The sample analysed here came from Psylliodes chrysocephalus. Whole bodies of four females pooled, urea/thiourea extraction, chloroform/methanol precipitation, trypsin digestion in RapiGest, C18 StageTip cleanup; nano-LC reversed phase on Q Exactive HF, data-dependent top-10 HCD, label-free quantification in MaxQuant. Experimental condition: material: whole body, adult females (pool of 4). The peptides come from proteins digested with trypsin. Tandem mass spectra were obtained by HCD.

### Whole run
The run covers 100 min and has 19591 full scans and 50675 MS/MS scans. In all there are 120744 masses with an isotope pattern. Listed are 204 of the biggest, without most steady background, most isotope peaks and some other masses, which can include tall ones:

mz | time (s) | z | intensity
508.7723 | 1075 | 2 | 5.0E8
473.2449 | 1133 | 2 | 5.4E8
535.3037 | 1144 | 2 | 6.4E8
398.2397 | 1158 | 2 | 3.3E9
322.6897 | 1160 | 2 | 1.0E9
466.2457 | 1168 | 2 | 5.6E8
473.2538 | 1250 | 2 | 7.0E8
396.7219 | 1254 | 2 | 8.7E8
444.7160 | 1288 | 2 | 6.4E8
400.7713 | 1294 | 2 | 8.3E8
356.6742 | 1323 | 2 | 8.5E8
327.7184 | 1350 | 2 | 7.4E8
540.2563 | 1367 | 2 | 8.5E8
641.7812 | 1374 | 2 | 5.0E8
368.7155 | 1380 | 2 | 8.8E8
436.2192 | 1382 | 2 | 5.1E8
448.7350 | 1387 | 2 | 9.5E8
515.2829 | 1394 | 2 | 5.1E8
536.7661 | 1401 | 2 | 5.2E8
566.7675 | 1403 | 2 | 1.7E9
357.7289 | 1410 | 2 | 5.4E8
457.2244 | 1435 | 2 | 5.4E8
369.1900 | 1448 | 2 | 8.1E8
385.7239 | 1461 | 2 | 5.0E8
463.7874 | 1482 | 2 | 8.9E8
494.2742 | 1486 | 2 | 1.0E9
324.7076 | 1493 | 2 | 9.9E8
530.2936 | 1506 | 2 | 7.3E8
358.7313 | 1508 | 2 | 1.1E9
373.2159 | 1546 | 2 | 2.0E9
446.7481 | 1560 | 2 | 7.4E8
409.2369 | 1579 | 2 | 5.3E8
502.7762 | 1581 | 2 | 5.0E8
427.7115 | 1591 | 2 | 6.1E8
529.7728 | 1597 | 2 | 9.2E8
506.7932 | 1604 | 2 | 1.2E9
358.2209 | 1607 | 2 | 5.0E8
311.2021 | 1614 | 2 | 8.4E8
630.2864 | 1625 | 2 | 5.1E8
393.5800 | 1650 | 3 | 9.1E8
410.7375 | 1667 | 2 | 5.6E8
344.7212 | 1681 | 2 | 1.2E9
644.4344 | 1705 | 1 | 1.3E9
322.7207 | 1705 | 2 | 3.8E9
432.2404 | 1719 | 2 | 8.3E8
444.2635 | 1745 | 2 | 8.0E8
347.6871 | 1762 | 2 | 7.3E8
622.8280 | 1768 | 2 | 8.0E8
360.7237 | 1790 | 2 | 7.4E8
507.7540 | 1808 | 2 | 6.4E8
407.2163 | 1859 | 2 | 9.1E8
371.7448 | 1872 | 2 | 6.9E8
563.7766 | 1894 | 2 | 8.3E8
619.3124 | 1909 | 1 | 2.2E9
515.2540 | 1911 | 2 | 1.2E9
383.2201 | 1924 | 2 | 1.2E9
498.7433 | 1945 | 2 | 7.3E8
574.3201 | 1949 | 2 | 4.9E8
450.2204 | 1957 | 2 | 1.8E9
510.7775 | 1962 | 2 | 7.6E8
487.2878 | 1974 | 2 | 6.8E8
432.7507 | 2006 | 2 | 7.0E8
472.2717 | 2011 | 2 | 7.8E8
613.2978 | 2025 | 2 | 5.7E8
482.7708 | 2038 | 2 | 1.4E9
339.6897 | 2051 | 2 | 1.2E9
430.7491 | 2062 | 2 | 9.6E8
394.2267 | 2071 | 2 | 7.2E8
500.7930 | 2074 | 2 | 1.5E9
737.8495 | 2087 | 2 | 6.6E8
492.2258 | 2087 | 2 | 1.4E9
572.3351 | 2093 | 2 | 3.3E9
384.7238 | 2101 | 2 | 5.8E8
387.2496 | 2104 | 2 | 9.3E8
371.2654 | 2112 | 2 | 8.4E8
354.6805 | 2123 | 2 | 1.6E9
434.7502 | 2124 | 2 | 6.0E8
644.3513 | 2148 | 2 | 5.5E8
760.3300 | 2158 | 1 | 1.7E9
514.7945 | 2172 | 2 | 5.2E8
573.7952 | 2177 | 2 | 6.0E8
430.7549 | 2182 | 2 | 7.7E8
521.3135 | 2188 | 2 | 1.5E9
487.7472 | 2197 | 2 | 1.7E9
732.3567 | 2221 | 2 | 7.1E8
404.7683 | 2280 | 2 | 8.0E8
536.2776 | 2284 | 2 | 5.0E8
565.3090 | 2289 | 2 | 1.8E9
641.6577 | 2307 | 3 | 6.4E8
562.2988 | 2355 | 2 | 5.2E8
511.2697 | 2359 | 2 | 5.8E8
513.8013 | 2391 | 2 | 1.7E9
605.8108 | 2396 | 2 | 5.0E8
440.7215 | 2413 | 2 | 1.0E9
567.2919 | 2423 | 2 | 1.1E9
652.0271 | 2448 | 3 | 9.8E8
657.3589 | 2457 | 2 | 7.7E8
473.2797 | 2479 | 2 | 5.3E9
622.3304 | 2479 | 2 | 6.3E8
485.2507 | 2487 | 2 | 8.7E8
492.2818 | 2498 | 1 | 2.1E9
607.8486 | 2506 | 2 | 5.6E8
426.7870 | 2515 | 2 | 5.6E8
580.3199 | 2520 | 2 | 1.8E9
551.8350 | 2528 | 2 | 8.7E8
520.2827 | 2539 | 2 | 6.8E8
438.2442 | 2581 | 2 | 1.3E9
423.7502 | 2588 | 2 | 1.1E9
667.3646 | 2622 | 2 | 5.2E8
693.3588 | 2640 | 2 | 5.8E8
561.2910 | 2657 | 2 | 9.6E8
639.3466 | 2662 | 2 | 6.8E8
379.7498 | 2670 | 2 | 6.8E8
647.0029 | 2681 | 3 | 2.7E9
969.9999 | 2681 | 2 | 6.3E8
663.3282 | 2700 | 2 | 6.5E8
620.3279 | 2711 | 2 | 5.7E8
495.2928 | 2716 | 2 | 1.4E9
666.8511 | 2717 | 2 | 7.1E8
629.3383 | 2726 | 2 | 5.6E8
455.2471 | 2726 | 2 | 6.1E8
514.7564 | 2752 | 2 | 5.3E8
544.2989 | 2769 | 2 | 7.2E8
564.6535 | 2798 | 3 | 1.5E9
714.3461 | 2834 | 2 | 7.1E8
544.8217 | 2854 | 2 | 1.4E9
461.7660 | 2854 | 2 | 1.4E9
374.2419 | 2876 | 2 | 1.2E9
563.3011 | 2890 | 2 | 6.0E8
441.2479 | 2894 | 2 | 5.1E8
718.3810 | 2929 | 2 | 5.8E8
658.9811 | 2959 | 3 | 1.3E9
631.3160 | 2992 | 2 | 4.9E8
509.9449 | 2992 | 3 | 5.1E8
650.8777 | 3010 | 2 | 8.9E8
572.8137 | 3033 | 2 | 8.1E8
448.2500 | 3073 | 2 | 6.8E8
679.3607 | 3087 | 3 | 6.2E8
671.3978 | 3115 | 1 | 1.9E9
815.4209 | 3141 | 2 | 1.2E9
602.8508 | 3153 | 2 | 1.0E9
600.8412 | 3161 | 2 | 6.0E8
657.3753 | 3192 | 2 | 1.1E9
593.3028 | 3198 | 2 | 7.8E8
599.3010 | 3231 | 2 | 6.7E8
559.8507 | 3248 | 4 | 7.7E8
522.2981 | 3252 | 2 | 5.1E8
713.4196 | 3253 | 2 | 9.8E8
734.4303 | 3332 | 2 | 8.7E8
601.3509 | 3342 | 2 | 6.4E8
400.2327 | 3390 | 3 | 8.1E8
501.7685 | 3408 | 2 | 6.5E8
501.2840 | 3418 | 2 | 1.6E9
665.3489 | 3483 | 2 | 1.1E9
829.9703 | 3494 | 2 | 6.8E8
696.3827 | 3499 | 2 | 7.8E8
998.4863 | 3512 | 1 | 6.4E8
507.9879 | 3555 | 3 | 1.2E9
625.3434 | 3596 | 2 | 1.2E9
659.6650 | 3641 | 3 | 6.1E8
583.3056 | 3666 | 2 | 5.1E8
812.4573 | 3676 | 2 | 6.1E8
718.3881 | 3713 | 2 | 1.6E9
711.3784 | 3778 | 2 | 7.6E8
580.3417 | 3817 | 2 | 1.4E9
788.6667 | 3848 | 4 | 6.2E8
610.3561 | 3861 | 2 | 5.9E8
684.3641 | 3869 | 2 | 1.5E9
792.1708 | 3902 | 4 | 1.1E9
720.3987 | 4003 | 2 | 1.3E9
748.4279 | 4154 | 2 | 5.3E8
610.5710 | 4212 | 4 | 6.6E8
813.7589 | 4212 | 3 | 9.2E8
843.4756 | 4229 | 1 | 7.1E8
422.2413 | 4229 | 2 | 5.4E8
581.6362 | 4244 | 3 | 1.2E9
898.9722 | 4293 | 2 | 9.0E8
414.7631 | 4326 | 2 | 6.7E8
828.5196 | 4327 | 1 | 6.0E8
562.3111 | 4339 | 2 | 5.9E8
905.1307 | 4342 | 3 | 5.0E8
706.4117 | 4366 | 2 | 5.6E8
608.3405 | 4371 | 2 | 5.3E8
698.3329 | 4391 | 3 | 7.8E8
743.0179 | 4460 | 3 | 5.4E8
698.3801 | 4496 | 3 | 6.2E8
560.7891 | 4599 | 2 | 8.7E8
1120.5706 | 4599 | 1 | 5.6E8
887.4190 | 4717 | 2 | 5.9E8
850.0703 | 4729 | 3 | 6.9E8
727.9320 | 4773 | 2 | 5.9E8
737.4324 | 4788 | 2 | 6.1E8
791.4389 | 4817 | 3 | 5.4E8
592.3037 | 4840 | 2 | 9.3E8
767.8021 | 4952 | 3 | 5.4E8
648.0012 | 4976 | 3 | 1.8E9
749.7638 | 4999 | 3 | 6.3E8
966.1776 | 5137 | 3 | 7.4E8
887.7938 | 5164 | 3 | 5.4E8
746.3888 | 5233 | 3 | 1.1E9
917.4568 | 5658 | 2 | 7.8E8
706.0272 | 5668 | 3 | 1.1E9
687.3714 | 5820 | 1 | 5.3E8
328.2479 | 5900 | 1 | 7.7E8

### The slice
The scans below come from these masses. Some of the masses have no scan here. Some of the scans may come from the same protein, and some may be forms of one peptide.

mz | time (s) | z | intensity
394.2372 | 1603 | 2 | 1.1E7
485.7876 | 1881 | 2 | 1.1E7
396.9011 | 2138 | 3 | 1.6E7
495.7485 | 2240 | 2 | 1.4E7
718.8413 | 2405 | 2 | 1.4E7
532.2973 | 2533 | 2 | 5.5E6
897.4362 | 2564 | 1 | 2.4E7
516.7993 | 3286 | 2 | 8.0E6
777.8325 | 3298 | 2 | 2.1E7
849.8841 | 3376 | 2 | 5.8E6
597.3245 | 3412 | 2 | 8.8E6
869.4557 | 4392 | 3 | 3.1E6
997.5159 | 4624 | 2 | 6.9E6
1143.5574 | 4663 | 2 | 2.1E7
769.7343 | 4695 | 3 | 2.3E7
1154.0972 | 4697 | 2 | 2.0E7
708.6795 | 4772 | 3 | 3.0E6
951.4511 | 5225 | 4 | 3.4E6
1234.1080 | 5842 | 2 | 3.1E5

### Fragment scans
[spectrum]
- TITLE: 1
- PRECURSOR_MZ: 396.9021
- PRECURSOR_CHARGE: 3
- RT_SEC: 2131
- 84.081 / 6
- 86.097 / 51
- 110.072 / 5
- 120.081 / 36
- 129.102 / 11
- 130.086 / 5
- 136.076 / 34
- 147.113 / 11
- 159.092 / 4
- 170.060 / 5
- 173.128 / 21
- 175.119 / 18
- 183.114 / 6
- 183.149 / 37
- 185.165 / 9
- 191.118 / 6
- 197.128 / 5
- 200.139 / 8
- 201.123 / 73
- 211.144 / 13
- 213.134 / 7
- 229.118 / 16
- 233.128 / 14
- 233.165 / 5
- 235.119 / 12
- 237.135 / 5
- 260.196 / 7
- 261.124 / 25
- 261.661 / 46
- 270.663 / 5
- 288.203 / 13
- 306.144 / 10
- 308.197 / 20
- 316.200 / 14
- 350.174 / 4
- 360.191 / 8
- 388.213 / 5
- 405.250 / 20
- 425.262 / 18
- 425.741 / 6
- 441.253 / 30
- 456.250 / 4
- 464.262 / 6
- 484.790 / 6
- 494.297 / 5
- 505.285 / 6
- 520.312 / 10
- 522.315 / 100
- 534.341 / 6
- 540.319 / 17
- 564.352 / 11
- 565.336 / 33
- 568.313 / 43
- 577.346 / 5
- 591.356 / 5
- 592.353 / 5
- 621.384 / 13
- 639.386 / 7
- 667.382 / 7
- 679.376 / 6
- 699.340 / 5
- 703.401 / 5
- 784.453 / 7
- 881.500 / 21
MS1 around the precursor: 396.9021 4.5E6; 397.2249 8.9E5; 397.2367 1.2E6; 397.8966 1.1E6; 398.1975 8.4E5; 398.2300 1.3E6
Sequence: PPLPYVPHIR [0.99]
From: Gamma-interferon-inducible lysosomal thiol reductase (PSYICH_LOCUS1047, A0A9P0CEF3)
Fragment annotation:
L/I immonium: 86.097
H immonium: 110.072
Y immonium: 136.076
y1: 175.119
internal PL-CO: 183.149
internal VP: 197.128
internal PL: 211.144
y3++: 213.134
internal PY-CO: 233.128
internal PH: 235.119
internal PY: 261.124
y4++: 261.661
y2: 288.203
b3: 308.197
internal PYV: 360.191
b4: 405.250
y3: 425.262
y7++: 441.253
y4-NH3: 505.285
y4: 522.315
a5: 540.319
b5: 568.313
y5: 621.384
a6: 639.386
b6: 667.382
y6: 784.453
y7: 881.500

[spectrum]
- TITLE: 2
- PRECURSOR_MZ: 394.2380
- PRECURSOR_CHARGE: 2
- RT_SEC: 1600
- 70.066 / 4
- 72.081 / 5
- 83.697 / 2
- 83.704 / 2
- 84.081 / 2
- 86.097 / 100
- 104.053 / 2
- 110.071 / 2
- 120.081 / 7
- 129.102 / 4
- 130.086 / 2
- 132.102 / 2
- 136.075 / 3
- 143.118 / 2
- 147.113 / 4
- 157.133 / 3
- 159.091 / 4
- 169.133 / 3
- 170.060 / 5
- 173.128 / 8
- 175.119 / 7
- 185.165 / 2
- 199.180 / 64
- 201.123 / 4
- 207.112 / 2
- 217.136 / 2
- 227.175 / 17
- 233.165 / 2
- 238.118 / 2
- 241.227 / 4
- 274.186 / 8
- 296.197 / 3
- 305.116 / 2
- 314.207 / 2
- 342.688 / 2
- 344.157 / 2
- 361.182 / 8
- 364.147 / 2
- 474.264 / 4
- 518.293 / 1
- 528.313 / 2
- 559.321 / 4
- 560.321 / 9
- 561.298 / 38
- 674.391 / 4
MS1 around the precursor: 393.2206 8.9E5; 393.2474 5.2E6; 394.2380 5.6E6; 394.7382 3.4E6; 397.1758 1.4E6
Sequence: IISLEGR [0.55] / ILSNVNK [0.25]
Another sequence also explains some of the peaks.
From: UDP-glucuronic acid decarboxylase 1 (PSYICH_LOCUS8429, A0A9P0GCR2), if the peptide is right
Fragment annotation for the first candidate:
L/I immonium: 86.097
internal IS-CO: 173.128
y1: 175.119
a2: 199.180
internal IS: 201.123
b2: 227.175
b3-H2O: 296.197
b3: 314.207
y3-NH3: 344.157
y3: 361.182
y4: 474.264
y5: 561.298

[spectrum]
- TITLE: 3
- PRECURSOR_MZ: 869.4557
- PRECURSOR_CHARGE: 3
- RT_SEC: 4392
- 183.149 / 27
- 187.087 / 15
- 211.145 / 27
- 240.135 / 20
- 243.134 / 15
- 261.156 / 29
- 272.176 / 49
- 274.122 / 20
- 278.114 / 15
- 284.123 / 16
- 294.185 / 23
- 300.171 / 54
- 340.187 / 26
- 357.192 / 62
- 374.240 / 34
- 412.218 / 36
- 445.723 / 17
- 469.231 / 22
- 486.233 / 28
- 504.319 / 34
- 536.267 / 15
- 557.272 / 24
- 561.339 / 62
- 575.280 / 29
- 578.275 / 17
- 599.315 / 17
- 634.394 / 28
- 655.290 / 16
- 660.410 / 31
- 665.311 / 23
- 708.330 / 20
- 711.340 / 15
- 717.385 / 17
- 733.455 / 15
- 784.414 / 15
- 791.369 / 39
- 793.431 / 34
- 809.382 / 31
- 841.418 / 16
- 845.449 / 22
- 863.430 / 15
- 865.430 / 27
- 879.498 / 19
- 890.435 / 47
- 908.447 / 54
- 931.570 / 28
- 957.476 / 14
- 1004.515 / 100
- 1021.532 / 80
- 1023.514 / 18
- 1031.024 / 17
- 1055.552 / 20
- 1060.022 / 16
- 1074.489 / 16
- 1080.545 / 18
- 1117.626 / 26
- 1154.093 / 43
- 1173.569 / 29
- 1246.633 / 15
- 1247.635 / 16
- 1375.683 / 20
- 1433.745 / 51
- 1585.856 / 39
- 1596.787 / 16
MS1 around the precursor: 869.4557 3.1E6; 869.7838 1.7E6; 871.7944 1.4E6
Sequence: IWGLEPGEKYPC(+57.02)DTNLVFILNK [0.90]
From: Uncharacterized protein (PSYICH_LOCUS1639, A0A9P0CLT3)
Fragment annotation:
y2: 261.156
a2: 272.176
internal EPG: 284.123
b2: 300.171
internal LEP: 340.187
b3: 357.192
y3: 374.240
internal PGEK: 412.218
internal WGLE: 486.233
internal PGEKY: 575.280
b5: 599.315
y5: 634.394
y12++: 717.385
y6: 733.455
y17++: 1004.515
y18-H2O++: 1060.022
y20++: 1154.093
y12: 1433.745
y13: 1596.787

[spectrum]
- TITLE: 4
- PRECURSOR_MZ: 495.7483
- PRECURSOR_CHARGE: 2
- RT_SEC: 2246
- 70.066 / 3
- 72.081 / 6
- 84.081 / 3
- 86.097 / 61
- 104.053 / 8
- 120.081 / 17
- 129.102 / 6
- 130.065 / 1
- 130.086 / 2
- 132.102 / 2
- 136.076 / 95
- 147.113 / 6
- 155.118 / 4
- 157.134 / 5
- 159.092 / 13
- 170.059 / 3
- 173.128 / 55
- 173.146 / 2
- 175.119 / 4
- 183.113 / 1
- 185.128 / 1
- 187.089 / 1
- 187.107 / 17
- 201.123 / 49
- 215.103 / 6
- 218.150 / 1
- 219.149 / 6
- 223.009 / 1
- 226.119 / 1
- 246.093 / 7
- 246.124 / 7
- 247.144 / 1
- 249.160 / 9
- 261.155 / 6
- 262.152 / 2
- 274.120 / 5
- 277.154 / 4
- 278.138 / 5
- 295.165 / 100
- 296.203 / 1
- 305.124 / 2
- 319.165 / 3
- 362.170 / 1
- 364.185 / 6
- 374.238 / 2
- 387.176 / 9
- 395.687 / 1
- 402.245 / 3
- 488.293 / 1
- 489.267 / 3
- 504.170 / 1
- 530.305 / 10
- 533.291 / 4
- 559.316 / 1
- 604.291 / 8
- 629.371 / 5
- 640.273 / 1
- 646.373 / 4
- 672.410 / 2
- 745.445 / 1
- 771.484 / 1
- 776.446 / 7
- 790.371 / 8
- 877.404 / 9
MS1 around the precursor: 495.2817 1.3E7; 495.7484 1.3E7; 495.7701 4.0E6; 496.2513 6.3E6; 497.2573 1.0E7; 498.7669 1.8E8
Sequence: LSWDDINK [0.99]
From: Gamma-interferon-inducible lysosomal thiol reductase (PSYICH_LOCUS1047, A0A9P0CEF3)
Fragment annotation:
K-NH3 immonium: 84.081
L/I immonium: 86.097
y1-H2O: 129.102
y1-NH3: 130.086
y1: 147.113
W immonium: 159.092
a2: 173.128
b2-H2O: 183.113
b2: 201.123
y2: 261.155
y3: 374.238
y6-NH3++: 387.176
y6++: 395.687
y4: 489.267
internal SWDD: 504.170
y5: 604.291
y6: 790.371
y7: 877.404

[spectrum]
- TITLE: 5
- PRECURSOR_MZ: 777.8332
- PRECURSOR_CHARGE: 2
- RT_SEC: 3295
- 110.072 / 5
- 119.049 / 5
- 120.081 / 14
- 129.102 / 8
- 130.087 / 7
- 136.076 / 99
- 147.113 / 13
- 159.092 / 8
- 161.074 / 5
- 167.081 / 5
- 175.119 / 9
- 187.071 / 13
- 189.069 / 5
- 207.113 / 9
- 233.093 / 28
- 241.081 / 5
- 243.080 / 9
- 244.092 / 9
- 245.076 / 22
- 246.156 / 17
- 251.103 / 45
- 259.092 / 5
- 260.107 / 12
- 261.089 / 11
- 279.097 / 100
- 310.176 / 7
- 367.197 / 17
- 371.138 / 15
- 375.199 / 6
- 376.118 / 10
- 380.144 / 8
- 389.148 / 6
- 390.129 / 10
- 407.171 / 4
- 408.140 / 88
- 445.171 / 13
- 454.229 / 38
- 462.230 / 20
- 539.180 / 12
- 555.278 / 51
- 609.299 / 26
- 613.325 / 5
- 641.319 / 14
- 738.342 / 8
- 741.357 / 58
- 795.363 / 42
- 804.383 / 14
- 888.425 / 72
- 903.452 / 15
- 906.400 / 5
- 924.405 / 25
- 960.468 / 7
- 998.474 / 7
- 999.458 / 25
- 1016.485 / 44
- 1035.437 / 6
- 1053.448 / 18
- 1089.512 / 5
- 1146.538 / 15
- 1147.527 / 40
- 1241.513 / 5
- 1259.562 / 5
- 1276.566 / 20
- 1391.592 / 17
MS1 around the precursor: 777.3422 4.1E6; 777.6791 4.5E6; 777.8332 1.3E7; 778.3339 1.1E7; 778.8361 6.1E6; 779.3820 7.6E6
Sequence: YDEMQFWTSGYK [0.99]
From: C-type lectin domain-containing protein (PSYICH_LOCUS7453, A0A9P0CV82)
Fragment annotation:
F immonium: 120.081
y1-H2O: 129.102
y1-NH3: 130.087
Y immonium: 136.076
y1: 147.113
W immonium: 159.092
internal DE: 245.076
a2: 251.103
internal MQ: 260.107
b2-H2O: 261.089
b2: 279.097
y2: 310.176
y3: 367.197
internal EMQ-H2O: 371.138
internal DEM: 376.118
a3: 380.144
internal EMQ: 389.148
b3-H2O: 390.129
internal MQF: 407.171
b3: 408.140
y4: 454.229
b4: 539.180
y5: 555.278
y6: 741.357
y7: 888.425
y8-H2O: 998.474
y8-NH3: 999.458
y8: 1016.485
y9: 1147.527
y10: 1276.566
y11: 1391.592

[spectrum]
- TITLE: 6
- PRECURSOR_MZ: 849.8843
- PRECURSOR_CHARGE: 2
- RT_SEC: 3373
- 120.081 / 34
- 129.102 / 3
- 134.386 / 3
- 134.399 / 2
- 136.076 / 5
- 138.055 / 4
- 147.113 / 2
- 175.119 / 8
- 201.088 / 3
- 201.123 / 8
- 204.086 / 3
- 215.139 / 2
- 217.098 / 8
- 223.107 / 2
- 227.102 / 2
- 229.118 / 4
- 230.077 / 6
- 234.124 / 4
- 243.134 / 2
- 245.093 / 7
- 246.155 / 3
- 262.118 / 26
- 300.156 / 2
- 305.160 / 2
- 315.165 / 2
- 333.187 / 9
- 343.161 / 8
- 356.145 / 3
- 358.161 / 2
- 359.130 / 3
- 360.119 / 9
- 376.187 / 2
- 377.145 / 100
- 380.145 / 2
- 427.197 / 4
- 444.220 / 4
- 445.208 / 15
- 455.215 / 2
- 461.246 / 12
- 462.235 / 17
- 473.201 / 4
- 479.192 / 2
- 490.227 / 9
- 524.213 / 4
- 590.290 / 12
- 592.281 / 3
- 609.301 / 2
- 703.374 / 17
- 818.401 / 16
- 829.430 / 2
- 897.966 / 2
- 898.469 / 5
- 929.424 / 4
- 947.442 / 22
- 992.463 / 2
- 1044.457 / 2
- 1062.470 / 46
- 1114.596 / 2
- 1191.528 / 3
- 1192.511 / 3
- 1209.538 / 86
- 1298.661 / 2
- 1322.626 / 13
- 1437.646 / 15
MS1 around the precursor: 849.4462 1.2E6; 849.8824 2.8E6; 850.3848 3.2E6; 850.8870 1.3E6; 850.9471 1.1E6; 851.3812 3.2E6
Sequence: FNDIFDEDLEQSAR [0.99]
From: Gamma-interferon-inducible lysosomal thiol reductase (PSYICH_LOCUS1047, A0A9P0CEF3)
Fragment annotation:
F immonium: 120.081
y1: 175.119
internal DI-CO: 201.123
internal LE-CO: 215.139
internal DI: 229.118
internal ND: 230.077
a2: 234.124
internal LE: 243.134
b2-NH3: 245.093
y2: 246.155
b2: 262.118
y3: 333.187
internal NDI: 343.161
internal EDL: 358.161
b3-NH3: 360.119
internal DIF: 376.187
b3: 377.145
y4-NH3: 444.220
y4: 461.246
a4: 462.235
b4-NH3: 473.201
b4: 490.227
y5: 590.290
y6: 703.374
y7: 818.401
y8-H2O: 929.424
y8: 947.442
y9-H2O: 1044.457
y9: 1062.470
y10-H2O: 1191.528
y10-NH3: 1192.511
y10: 1209.538
y11: 1322.626
y12: 1437.646

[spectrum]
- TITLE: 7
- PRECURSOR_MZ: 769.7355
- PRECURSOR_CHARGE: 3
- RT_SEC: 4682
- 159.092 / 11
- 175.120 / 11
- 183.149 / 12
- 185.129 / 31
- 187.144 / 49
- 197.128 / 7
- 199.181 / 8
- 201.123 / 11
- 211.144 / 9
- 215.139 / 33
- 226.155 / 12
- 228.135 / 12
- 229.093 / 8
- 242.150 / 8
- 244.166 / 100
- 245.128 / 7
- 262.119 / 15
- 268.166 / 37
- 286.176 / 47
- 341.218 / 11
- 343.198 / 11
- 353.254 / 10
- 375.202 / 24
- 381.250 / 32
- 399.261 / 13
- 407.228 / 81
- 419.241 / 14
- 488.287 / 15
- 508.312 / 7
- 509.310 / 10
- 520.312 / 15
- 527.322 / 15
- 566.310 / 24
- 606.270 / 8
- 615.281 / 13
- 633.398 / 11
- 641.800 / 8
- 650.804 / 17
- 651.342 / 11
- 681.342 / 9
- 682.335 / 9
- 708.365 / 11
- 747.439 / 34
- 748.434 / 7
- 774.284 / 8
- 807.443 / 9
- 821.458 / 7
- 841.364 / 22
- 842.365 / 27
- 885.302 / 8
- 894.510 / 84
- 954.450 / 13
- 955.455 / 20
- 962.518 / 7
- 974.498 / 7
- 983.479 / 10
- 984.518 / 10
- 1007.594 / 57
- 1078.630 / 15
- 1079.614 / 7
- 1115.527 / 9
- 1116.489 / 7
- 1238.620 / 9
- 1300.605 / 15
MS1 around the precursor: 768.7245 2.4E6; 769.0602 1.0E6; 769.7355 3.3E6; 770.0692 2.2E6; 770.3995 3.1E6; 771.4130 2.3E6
Sequence: ALTIQSEEENNALFNLLYPK [0.99]
From: C-type lectin domain-containing protein (PSYICH_LOCUS7453, A0A9P0CV82)
Fragment annotation:
b2: 185.129
internal LT-CO: 187.144
internal LT-H2O: 197.128
internal LT: 215.139
y2-H2O: 226.155
internal NL: 228.135
internal NN: 229.093
internal IQ: 242.150
y2: 244.166
internal FN: 262.119
b3-H2O: 268.166
b3: 286.176
internal NLL: 341.218
internal TIQ: 343.198
internal LFN: 375.202
b4-H2O: 381.250
b4: 399.261
y3: 407.228
internal LFNL: 488.287
b5-H2O: 509.310
y4: 520.312
b5: 527.322
y5: 633.398
y18+++: 708.365
y6: 747.439
y7: 894.510
y8: 1007.594
y9: 1078.630
b10: 1115.527
b12: 1300.605

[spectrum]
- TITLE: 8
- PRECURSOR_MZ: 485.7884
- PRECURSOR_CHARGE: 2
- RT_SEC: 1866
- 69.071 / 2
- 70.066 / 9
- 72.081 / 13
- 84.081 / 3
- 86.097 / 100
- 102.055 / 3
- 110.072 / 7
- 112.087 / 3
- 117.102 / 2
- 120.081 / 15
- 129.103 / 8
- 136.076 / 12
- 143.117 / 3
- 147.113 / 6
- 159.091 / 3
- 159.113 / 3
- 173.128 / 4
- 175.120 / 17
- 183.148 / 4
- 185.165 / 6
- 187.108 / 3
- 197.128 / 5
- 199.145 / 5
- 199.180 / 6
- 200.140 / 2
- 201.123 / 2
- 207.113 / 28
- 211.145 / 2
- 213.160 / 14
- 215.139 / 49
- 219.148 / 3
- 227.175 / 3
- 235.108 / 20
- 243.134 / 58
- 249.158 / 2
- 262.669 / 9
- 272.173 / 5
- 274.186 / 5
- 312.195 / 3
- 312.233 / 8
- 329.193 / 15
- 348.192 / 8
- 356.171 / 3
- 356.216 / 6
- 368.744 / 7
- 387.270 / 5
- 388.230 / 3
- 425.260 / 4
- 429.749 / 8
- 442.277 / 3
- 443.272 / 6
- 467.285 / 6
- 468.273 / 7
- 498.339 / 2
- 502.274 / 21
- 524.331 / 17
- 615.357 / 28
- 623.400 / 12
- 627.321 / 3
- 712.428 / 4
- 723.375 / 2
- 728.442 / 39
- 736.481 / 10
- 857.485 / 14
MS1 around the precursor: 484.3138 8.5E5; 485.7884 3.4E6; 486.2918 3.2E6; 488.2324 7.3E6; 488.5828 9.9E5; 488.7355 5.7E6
Sequence: IEILNNVR [0.99]
From: Uncharacterized protein (PSYICH_LOCUS438, A0A9P0CI15)
Fragment annotation:
V immonium: 72.081
L/I immonium: 86.097
E immonium: 102.055
R-NH3 immonium: 112.087
y1: 175.120
internal IL-CO: 199.180
a2: 215.139
internal IL: 227.175
b2: 243.134
y2: 274.186
b3: 356.216
y3: 388.230
y4: 502.274
y5: 615.357
y6: 728.442
y7: 857.485

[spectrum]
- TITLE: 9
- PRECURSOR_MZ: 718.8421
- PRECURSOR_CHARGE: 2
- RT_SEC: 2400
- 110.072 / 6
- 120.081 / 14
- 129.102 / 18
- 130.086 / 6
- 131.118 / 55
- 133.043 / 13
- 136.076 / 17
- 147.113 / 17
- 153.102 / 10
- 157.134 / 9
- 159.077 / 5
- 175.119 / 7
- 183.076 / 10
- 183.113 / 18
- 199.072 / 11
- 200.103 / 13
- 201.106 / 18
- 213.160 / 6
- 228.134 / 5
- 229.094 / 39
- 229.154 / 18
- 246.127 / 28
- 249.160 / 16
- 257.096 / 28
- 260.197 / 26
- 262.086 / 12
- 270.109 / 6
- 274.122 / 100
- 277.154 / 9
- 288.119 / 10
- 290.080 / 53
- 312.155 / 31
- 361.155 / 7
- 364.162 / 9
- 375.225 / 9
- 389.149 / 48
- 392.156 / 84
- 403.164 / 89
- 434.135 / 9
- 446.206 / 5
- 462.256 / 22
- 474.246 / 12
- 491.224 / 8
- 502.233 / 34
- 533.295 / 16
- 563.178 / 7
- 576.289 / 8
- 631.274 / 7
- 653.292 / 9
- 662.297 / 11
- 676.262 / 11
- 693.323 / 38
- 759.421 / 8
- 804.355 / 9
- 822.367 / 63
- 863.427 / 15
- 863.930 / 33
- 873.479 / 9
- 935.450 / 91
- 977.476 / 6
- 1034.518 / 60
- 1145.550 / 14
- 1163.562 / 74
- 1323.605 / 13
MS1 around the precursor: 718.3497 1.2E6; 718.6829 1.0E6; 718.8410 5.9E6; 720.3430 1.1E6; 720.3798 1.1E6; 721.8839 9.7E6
Sequence: IC(+57.02)EVLEC(+57.02)ASDLK [0.99]
From: Uncharacterized protein (PSYICH_LOCUS1639, A0A9P0CLT3)
Fragment annotation:
y1-H2O: 129.102
y1-NH3: 130.086
C(cam) immonium: 133.043
y1: 147.113
internal AS: 159.077
internal VL: 213.160
a2: 246.127
y2: 260.197
internal C(+57.02)E-CO: 262.086
b2: 274.122
internal C(+57.02)E: 290.080
y3: 375.225
internal C(+57.02)EV: 389.149
b3: 403.164
internal C(+57.02)ASD: 434.135
y4: 462.256
b4: 502.233
y5: 533.295
y11-H2O++: 653.292
y11++: 662.297
y6: 693.323
y7-H2O: 804.355
y7: 822.367
y8: 935.450
y9: 1034.518
y10-H2O: 1145.550
y10: 1163.562

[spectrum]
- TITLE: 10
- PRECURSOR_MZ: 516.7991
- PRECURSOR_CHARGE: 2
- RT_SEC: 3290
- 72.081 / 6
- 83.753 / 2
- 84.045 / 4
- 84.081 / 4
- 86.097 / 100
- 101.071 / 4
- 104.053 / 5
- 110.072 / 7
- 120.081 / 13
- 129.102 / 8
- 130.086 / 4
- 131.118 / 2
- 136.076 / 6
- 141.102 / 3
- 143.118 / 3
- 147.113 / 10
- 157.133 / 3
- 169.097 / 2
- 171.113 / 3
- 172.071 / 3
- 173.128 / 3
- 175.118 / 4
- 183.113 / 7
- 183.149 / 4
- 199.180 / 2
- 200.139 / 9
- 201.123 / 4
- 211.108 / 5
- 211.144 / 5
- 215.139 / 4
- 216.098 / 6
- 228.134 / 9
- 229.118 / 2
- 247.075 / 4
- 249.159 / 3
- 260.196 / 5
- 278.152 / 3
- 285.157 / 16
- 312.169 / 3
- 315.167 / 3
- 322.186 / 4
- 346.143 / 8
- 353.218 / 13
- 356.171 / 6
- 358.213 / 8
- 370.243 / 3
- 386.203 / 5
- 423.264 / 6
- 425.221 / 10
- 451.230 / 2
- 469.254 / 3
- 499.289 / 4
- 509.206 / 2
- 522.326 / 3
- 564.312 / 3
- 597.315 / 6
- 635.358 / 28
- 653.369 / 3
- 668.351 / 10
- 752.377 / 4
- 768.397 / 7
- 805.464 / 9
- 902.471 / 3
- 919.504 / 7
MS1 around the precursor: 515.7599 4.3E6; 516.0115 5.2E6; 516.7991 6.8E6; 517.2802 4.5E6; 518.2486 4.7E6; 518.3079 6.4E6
Sequence: INGLNKM(+15.99)VK [0.55]
From: THAP-type domain-containing protein (PSYICH_LOCUS12902, A0A9P0GIX8), if the peptide is right
Fragment annotation:
V immonium: 72.081
K-NH3 immonium: 84.081
L/I immonium: 86.097
M immonium: 104.053
y1-H2O: 129.102
y1-NH3: 130.086
internal GL-CO: 143.118
y1: 147.113
internal GL: 171.113
internal NG: 172.071
a2: 200.139
b2-NH3: 211.108
b2: 228.134
b3: 285.157
y5: 635.358
y7: 805.464
y8-NH3: 902.471
y8: 919.504

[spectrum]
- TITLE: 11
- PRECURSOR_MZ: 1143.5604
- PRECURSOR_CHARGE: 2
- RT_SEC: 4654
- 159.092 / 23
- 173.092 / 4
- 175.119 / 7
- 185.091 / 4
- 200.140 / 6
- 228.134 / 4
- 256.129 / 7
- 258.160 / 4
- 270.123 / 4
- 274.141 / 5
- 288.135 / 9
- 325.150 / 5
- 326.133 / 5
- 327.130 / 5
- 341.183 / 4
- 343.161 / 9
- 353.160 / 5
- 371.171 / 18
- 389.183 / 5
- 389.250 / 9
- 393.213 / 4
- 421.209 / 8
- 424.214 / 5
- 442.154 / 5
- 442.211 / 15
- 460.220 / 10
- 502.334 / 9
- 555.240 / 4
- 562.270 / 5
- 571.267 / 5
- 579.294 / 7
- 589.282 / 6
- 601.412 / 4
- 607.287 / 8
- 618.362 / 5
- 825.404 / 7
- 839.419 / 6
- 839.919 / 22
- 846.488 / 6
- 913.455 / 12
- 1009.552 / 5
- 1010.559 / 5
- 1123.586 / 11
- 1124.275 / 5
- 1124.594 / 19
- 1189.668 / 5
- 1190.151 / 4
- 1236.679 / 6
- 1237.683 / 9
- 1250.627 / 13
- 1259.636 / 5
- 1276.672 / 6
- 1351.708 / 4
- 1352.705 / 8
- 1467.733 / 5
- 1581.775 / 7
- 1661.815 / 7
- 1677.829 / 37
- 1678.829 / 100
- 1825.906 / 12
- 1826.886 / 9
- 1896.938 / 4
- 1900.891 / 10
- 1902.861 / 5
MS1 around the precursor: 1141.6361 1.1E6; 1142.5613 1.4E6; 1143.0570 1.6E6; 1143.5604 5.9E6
Sequence: WTTAFPNDDINYNMVLTLR picked at isotope +2 [0.75] / WTTAFPN(+0.98)DDINYNMVLTLR picked at isotope +1 [0.15] / WTTAFPNDDIN(+0.98)YNMVLTLR picked at isotope +1 [0.10]
The 1 Da shift has two readings: isotope or deamidation.
From: C-type lectin domain-containing protein (PSYICH_LOCUS7453, A0A9P0CV82)
Fragment annotation for the first candidate:
W immonium: 159.092
y1: 175.119
internal TTA-H2O: 256.129
b2-H2O: 270.123
internal TTA: 274.141
b2: 288.135
internal PND: 327.130
internal DIN: 343.161
b3-H2O: 371.171
b3: 389.183
y3: 389.250
internal TTAF: 421.209
b4-H2O: 442.211
b4: 460.220
y4: 502.334
internal PNDDI: 555.240
a5: 579.294
b5-H2O: 589.282
b5: 607.287
y14++: 839.419
y14++ M+1: 839.919
y7: 846.488
y8: 1009.552
y8 M+1: 1010.559
y9: 1123.586
y9 M+1: 1124.594
y10: 1236.679
y10 M+1: 1237.683
y11: 1351.708
y11 M+1: 1352.705
y14: 1677.829
y14 M+1: 1678.829

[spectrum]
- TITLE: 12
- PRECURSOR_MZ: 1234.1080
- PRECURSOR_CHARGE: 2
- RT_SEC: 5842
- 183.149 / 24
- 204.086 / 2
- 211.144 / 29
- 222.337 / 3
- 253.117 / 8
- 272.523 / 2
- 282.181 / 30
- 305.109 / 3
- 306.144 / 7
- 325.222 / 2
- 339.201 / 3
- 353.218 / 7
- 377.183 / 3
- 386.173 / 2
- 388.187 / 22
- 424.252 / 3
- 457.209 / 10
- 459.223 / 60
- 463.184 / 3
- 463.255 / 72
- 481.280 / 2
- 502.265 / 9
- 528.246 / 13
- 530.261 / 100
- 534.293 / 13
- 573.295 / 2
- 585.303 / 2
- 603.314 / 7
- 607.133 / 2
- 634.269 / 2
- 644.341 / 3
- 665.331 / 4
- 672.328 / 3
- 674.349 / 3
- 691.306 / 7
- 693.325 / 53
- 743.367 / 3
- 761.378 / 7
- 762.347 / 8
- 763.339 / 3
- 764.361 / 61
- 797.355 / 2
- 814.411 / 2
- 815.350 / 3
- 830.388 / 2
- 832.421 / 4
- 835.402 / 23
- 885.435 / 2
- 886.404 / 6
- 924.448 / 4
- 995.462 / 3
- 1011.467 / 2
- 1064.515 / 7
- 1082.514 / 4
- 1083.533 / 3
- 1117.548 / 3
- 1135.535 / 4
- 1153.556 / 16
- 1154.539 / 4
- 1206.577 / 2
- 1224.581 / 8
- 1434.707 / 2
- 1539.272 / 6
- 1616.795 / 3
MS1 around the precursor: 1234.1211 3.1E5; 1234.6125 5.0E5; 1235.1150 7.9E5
Sequence: no reliable match

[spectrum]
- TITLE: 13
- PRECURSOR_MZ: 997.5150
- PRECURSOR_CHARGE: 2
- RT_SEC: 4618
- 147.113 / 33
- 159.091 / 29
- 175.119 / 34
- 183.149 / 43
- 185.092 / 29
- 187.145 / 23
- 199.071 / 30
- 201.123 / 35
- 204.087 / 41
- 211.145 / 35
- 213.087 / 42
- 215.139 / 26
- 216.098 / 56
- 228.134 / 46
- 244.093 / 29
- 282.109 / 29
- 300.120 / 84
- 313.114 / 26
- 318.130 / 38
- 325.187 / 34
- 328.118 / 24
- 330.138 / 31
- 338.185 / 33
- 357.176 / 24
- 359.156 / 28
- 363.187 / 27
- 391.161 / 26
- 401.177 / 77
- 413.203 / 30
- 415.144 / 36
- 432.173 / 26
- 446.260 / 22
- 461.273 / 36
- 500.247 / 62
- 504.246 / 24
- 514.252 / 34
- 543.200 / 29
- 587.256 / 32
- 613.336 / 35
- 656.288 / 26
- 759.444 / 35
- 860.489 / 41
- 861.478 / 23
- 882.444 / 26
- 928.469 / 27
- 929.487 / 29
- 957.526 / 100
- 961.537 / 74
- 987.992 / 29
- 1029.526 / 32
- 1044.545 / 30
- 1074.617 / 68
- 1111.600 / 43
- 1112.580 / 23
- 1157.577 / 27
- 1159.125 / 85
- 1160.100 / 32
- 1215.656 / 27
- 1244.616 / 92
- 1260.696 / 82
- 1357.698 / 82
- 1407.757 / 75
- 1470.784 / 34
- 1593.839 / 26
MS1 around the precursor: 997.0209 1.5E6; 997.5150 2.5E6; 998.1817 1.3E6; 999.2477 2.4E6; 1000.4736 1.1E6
Sequence: TNNAWFWLTTGAAVNLSK [0.99]
From: C-type lectin domain-containing protein (PSYICH_LOCUS7453, A0A9P0CV82)
Fragment annotation:
y1: 147.113
W immonium: 159.091
b2-NH3: 199.071
b2: 216.098
b3-NH3: 313.114
b3: 330.138
b4: 401.177
y4: 461.273
b5: 587.256
y8: 759.444
y9: 860.489
y10: 961.537
y11: 1074.617
y12: 1260.696
y13: 1407.757
y14: 1593.839

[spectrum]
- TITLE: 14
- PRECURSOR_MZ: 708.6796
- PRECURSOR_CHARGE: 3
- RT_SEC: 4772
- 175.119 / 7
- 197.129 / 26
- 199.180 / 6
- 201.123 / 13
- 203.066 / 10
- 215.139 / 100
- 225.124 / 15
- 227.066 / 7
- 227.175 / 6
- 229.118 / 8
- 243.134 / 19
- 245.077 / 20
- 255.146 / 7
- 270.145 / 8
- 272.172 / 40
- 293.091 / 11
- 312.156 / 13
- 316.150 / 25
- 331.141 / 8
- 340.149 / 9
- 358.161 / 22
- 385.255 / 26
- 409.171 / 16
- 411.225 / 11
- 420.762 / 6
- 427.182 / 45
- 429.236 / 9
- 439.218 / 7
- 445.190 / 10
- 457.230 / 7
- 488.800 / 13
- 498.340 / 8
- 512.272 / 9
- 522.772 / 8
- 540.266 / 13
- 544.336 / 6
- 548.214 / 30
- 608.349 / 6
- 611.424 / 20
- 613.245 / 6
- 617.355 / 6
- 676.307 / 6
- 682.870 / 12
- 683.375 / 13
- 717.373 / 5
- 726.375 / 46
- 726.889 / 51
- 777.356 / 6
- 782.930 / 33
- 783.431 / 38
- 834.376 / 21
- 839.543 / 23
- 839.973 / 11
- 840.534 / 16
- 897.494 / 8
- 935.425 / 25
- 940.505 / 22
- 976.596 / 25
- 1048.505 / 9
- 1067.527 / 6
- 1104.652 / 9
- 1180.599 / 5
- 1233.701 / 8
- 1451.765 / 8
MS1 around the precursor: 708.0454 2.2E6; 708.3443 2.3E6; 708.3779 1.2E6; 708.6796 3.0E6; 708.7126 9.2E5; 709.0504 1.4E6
Sequence: EDLVSTVC(+57.02)GLLTGTKPSAC(+57.02)N picked at isotope +2 [0.99]
From: Gamma-interferon-inducible lysosomal thiol reductase (PSYICH_LOCUS1047, A0A9P0CEF3)
Fragment annotation:
b2-H2O: 227.066
b2: 245.077
y2: 293.091
internal C(+57.02)GL: 331.141
b3-H2O: 340.149
b3: 358.161
a4: 429.236
b4-H2O: 439.218
b4: 457.230
y5: 548.214
y6: 676.307
y7: 777.356
y8: 834.376
y9: 935.425
y10: 1048.505

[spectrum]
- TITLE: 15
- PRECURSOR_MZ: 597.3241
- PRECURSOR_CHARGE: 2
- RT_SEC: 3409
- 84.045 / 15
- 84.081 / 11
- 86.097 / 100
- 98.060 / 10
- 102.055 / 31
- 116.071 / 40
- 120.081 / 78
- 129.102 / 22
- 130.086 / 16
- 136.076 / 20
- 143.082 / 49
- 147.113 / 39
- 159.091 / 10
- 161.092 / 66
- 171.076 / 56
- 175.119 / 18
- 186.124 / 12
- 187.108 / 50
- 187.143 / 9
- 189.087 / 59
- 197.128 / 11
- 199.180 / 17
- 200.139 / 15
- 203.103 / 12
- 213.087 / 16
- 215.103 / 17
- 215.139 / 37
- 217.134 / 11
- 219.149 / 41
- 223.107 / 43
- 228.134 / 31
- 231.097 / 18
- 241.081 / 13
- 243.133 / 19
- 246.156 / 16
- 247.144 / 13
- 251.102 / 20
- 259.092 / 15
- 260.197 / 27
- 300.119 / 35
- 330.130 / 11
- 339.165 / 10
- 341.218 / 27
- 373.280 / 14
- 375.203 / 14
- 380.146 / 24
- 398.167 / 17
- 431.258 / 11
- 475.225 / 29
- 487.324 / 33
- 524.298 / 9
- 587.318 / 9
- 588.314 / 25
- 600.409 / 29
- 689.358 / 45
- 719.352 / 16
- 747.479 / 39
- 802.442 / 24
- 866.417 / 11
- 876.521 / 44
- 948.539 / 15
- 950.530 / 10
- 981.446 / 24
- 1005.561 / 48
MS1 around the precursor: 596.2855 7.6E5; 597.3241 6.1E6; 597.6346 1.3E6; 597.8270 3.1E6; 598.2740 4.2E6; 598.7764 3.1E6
Sequence: STEEFLNILK [0.99]
From: Uncharacterized protein (PSYICH_LOCUS438, A0A9P0CI15)
Fragment annotation:
E-H2O immonium: 84.045
K-NH3 immonium: 84.081
L/I immonium: 86.097
E immonium: 102.055
F immonium: 120.081
y1-H2O: 129.102
y1-NH3: 130.086
y1: 147.113
a2: 161.092
b2-H2O: 171.076
b2: 189.087
internal LN-CO: 200.139
internal TE-CO: 203.103
internal TE-H2O: 213.087
internal LN: 228.134
internal TE: 231.097
internal EE-H2O: 241.081
internal EE: 259.092
y2: 260.197
b3-H2O: 300.119
internal LNI: 341.218
y3: 373.280
internal FLN: 375.203
y4: 487.324
prec-H2O++: 588.314
y5: 600.409
y6: 747.479
y7: 876.521
y8: 1005.561

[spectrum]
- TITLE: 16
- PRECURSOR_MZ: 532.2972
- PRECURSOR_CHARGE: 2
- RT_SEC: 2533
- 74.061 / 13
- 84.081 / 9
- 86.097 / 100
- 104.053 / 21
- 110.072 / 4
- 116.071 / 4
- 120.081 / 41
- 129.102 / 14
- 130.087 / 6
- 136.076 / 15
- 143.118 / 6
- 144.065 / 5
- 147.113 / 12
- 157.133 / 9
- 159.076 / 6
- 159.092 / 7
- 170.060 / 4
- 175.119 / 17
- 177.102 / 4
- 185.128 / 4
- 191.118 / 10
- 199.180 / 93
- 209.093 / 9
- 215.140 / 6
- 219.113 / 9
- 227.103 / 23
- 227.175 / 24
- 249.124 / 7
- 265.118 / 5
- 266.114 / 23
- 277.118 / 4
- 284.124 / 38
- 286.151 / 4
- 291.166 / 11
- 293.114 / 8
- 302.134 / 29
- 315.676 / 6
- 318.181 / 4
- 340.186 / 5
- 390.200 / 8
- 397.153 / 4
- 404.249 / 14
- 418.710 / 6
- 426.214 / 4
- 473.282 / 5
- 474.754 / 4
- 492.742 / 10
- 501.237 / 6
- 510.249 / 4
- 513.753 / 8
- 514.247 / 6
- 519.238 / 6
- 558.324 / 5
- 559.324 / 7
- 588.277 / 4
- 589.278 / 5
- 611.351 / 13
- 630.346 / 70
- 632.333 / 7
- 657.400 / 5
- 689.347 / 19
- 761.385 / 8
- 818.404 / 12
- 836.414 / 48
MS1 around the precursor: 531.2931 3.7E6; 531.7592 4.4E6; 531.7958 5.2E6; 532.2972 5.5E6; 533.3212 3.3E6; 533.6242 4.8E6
Sequence: LIFGLENEK picked at isotope +1 [0.99]
From: Uncharacterized protein (PSYICH_LOCUS438, A0A9P0CI15)
Fragment annotation:
K-NH3 immonium: 84.081
L/I immonium: 86.097
F immonium: 120.081
y1-H2O: 129.102
y1-NH3: 130.087
y1: 147.113
a2: 199.180
b2: 227.175
internal IFG: 318.181
y3: 390.200
y7++: 418.710
y4-H2O: 501.237
y4: 519.238
y5: 632.333
y6: 689.347
y7-H2O: 818.404
y7: 836.414

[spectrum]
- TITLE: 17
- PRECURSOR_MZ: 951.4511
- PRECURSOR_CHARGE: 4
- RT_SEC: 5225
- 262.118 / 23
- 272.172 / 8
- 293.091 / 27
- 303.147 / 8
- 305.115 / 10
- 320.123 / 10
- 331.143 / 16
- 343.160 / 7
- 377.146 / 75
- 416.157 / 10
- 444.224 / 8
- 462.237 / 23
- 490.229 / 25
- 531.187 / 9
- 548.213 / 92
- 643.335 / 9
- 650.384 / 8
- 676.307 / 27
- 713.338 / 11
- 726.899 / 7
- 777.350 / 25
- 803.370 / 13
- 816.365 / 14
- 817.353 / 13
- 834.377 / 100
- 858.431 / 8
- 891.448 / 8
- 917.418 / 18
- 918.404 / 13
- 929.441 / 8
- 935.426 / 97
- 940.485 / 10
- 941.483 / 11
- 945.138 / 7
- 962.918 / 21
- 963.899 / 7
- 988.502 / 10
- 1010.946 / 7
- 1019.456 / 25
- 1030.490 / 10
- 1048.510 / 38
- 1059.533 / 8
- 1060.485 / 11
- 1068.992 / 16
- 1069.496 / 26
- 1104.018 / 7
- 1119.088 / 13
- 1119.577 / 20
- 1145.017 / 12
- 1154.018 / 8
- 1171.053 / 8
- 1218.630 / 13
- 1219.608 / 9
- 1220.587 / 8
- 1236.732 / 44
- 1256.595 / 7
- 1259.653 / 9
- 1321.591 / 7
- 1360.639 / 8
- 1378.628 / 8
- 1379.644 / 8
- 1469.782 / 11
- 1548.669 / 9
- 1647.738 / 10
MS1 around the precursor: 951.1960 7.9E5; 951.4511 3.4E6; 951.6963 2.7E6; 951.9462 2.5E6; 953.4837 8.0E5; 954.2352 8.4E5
Sequence: FNDIFDEDLEQSAREDLVSTVC(+57.02)GLLTGTKPSAC(+57.02)N picked at isotope +1 [0.90]
From: Gamma-interferon-inducible lysosomal thiol reductase (PSYICH_LOCUS1047, A0A9P0CEF3)
Fragment annotation:
b2: 262.118
y2: 293.091
internal C(+57.02)GL: 331.143
internal NDI: 343.160
b3: 377.146
internal PSAC(+57.02): 416.157
internal C(+57.02)GLL: 444.224
a4: 462.237
b4: 490.229
y5-NH3: 531.187
y5: 548.213
y6: 676.307
y7: 777.350
y8-H2O: 816.365
y8-NH3: 817.353
y8: 834.377
y9-H2O: 917.418
y9-NH3: 918.404
y9: 935.426
b16++: 962.918
b17-NH3++: 1010.946
b17++: 1019.456
y10-H2O: 1030.490
y10: 1048.510
b18-NH3++: 1060.485
b18++: 1068.992
b18++ M+1: 1069.496
b20-H2O++: 1154.018
y13-H2O: 1360.639

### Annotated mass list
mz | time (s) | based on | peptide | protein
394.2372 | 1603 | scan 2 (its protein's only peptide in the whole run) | IISLEGR (uncertain) | UDP-glucuronic acid decarboxylase 1 (A0A9P0GCR2), if the peptide is right (rests on one peptide)
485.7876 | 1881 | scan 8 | IEILNNVR | Uncharacterized protein (A0A9P0CI15)
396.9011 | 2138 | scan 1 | PPLPYVPHIR | Gamma-interferon-inducible lysosomal thiol reductase (A0A9P0CEF3)
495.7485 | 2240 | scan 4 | LSWDDINK | Gamma-interferon-inducible lysosomal thiol reductase (A0A9P0CEF3)
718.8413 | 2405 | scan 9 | IC(+57.02)EVLEC(+57.02)ASDLK | Uncharacterized protein (A0A9P0CLT3)
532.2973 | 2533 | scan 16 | LIFGLENEK picked at isotope +1 | Uncharacterized protein (A0A9P0CI15)
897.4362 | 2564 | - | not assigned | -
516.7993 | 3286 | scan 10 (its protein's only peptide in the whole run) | INGLNKM(+15.99)VK (uncertain) | THAP-type domain-containing protein (A0A9P0GIX8), if the peptide is right (rests on one peptide)
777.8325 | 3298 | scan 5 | YDEMQFWTSGYK | C-type lectin domain-containing protein (A0A9P0CV82)
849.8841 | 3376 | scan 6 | FNDIFDEDLEQSAR | Gamma-interferon-inducible lysosomal thiol reductase (A0A9P0CEF3)
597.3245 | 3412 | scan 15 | STEEFLNILK | Uncharacterized protein (A0A9P0CI15)
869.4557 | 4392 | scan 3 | IWGLEPGEKYPC(+57.02)DTNLVFILNK | Uncharacterized protein (A0A9P0CLT3)
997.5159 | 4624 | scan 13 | TNNAWFWLTTGAAVNLSK | C-type lectin domain-containing protein (A0A9P0CV82)
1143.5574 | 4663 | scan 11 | WTTAFPNDDINYNMVLTLR picked at isotope +2 (uncertain) | C-type lectin domain-containing protein (A0A9P0CV82)
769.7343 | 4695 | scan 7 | ALTIQSEEENNALFNLLYPK | C-type lectin domain-containing protein (A0A9P0CV82)
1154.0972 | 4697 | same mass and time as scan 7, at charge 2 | ALTIQSEEENNALFNLLYPK | C-type lectin domain-containing protein (A0A9P0CV82)
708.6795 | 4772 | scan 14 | EDLVSTVC(+57.02)GLLTGTKPSAC(+57.02)N picked at isotope +2 | Gamma-interferon-inducible lysosomal thiol reductase (A0A9P0CEF3)
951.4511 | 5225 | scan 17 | FNDIFDEDLEQSAREDLVSTVC(+57.02)GLLTGTKPSAC(+57.02)N picked at isotope +1 | Gamma-interferon-inducible lysosomal thiol reductase (A0A9P0CEF3)
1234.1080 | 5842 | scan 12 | not assigned | -

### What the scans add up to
- Scans 1, 4, 6, 14 and 17: 5 peptides of Gamma-interferon-inducible lysosomal thiol reductase (PSYICH_LOCUS1047, A0A9P0CEF3). These scans cover residues 135-142 and 164-207 of its 207 residues.
- Scans 3 and 9: 2 peptides of Uncharacterized protein (PSYICH_LOCUS1639, A0A9P0CLT3). These scans cover residues 224-245 and 278-289 of its 328 residues.
- Scans 5, 7, 11 and 13: 4 peptides of C-type lectin domain-containing protein (PSYICH_LOCUS7453, A0A9P0CV82). These scans cover residues 71-139 of its 166 residues.
- Scans 8, 15 and 16: 3 peptides of Uncharacterized protein (PSYICH_LOCUS438, A0A9P0CI15). These scans cover residues 50-58, 202-209 and 212-221 of its 441 residues.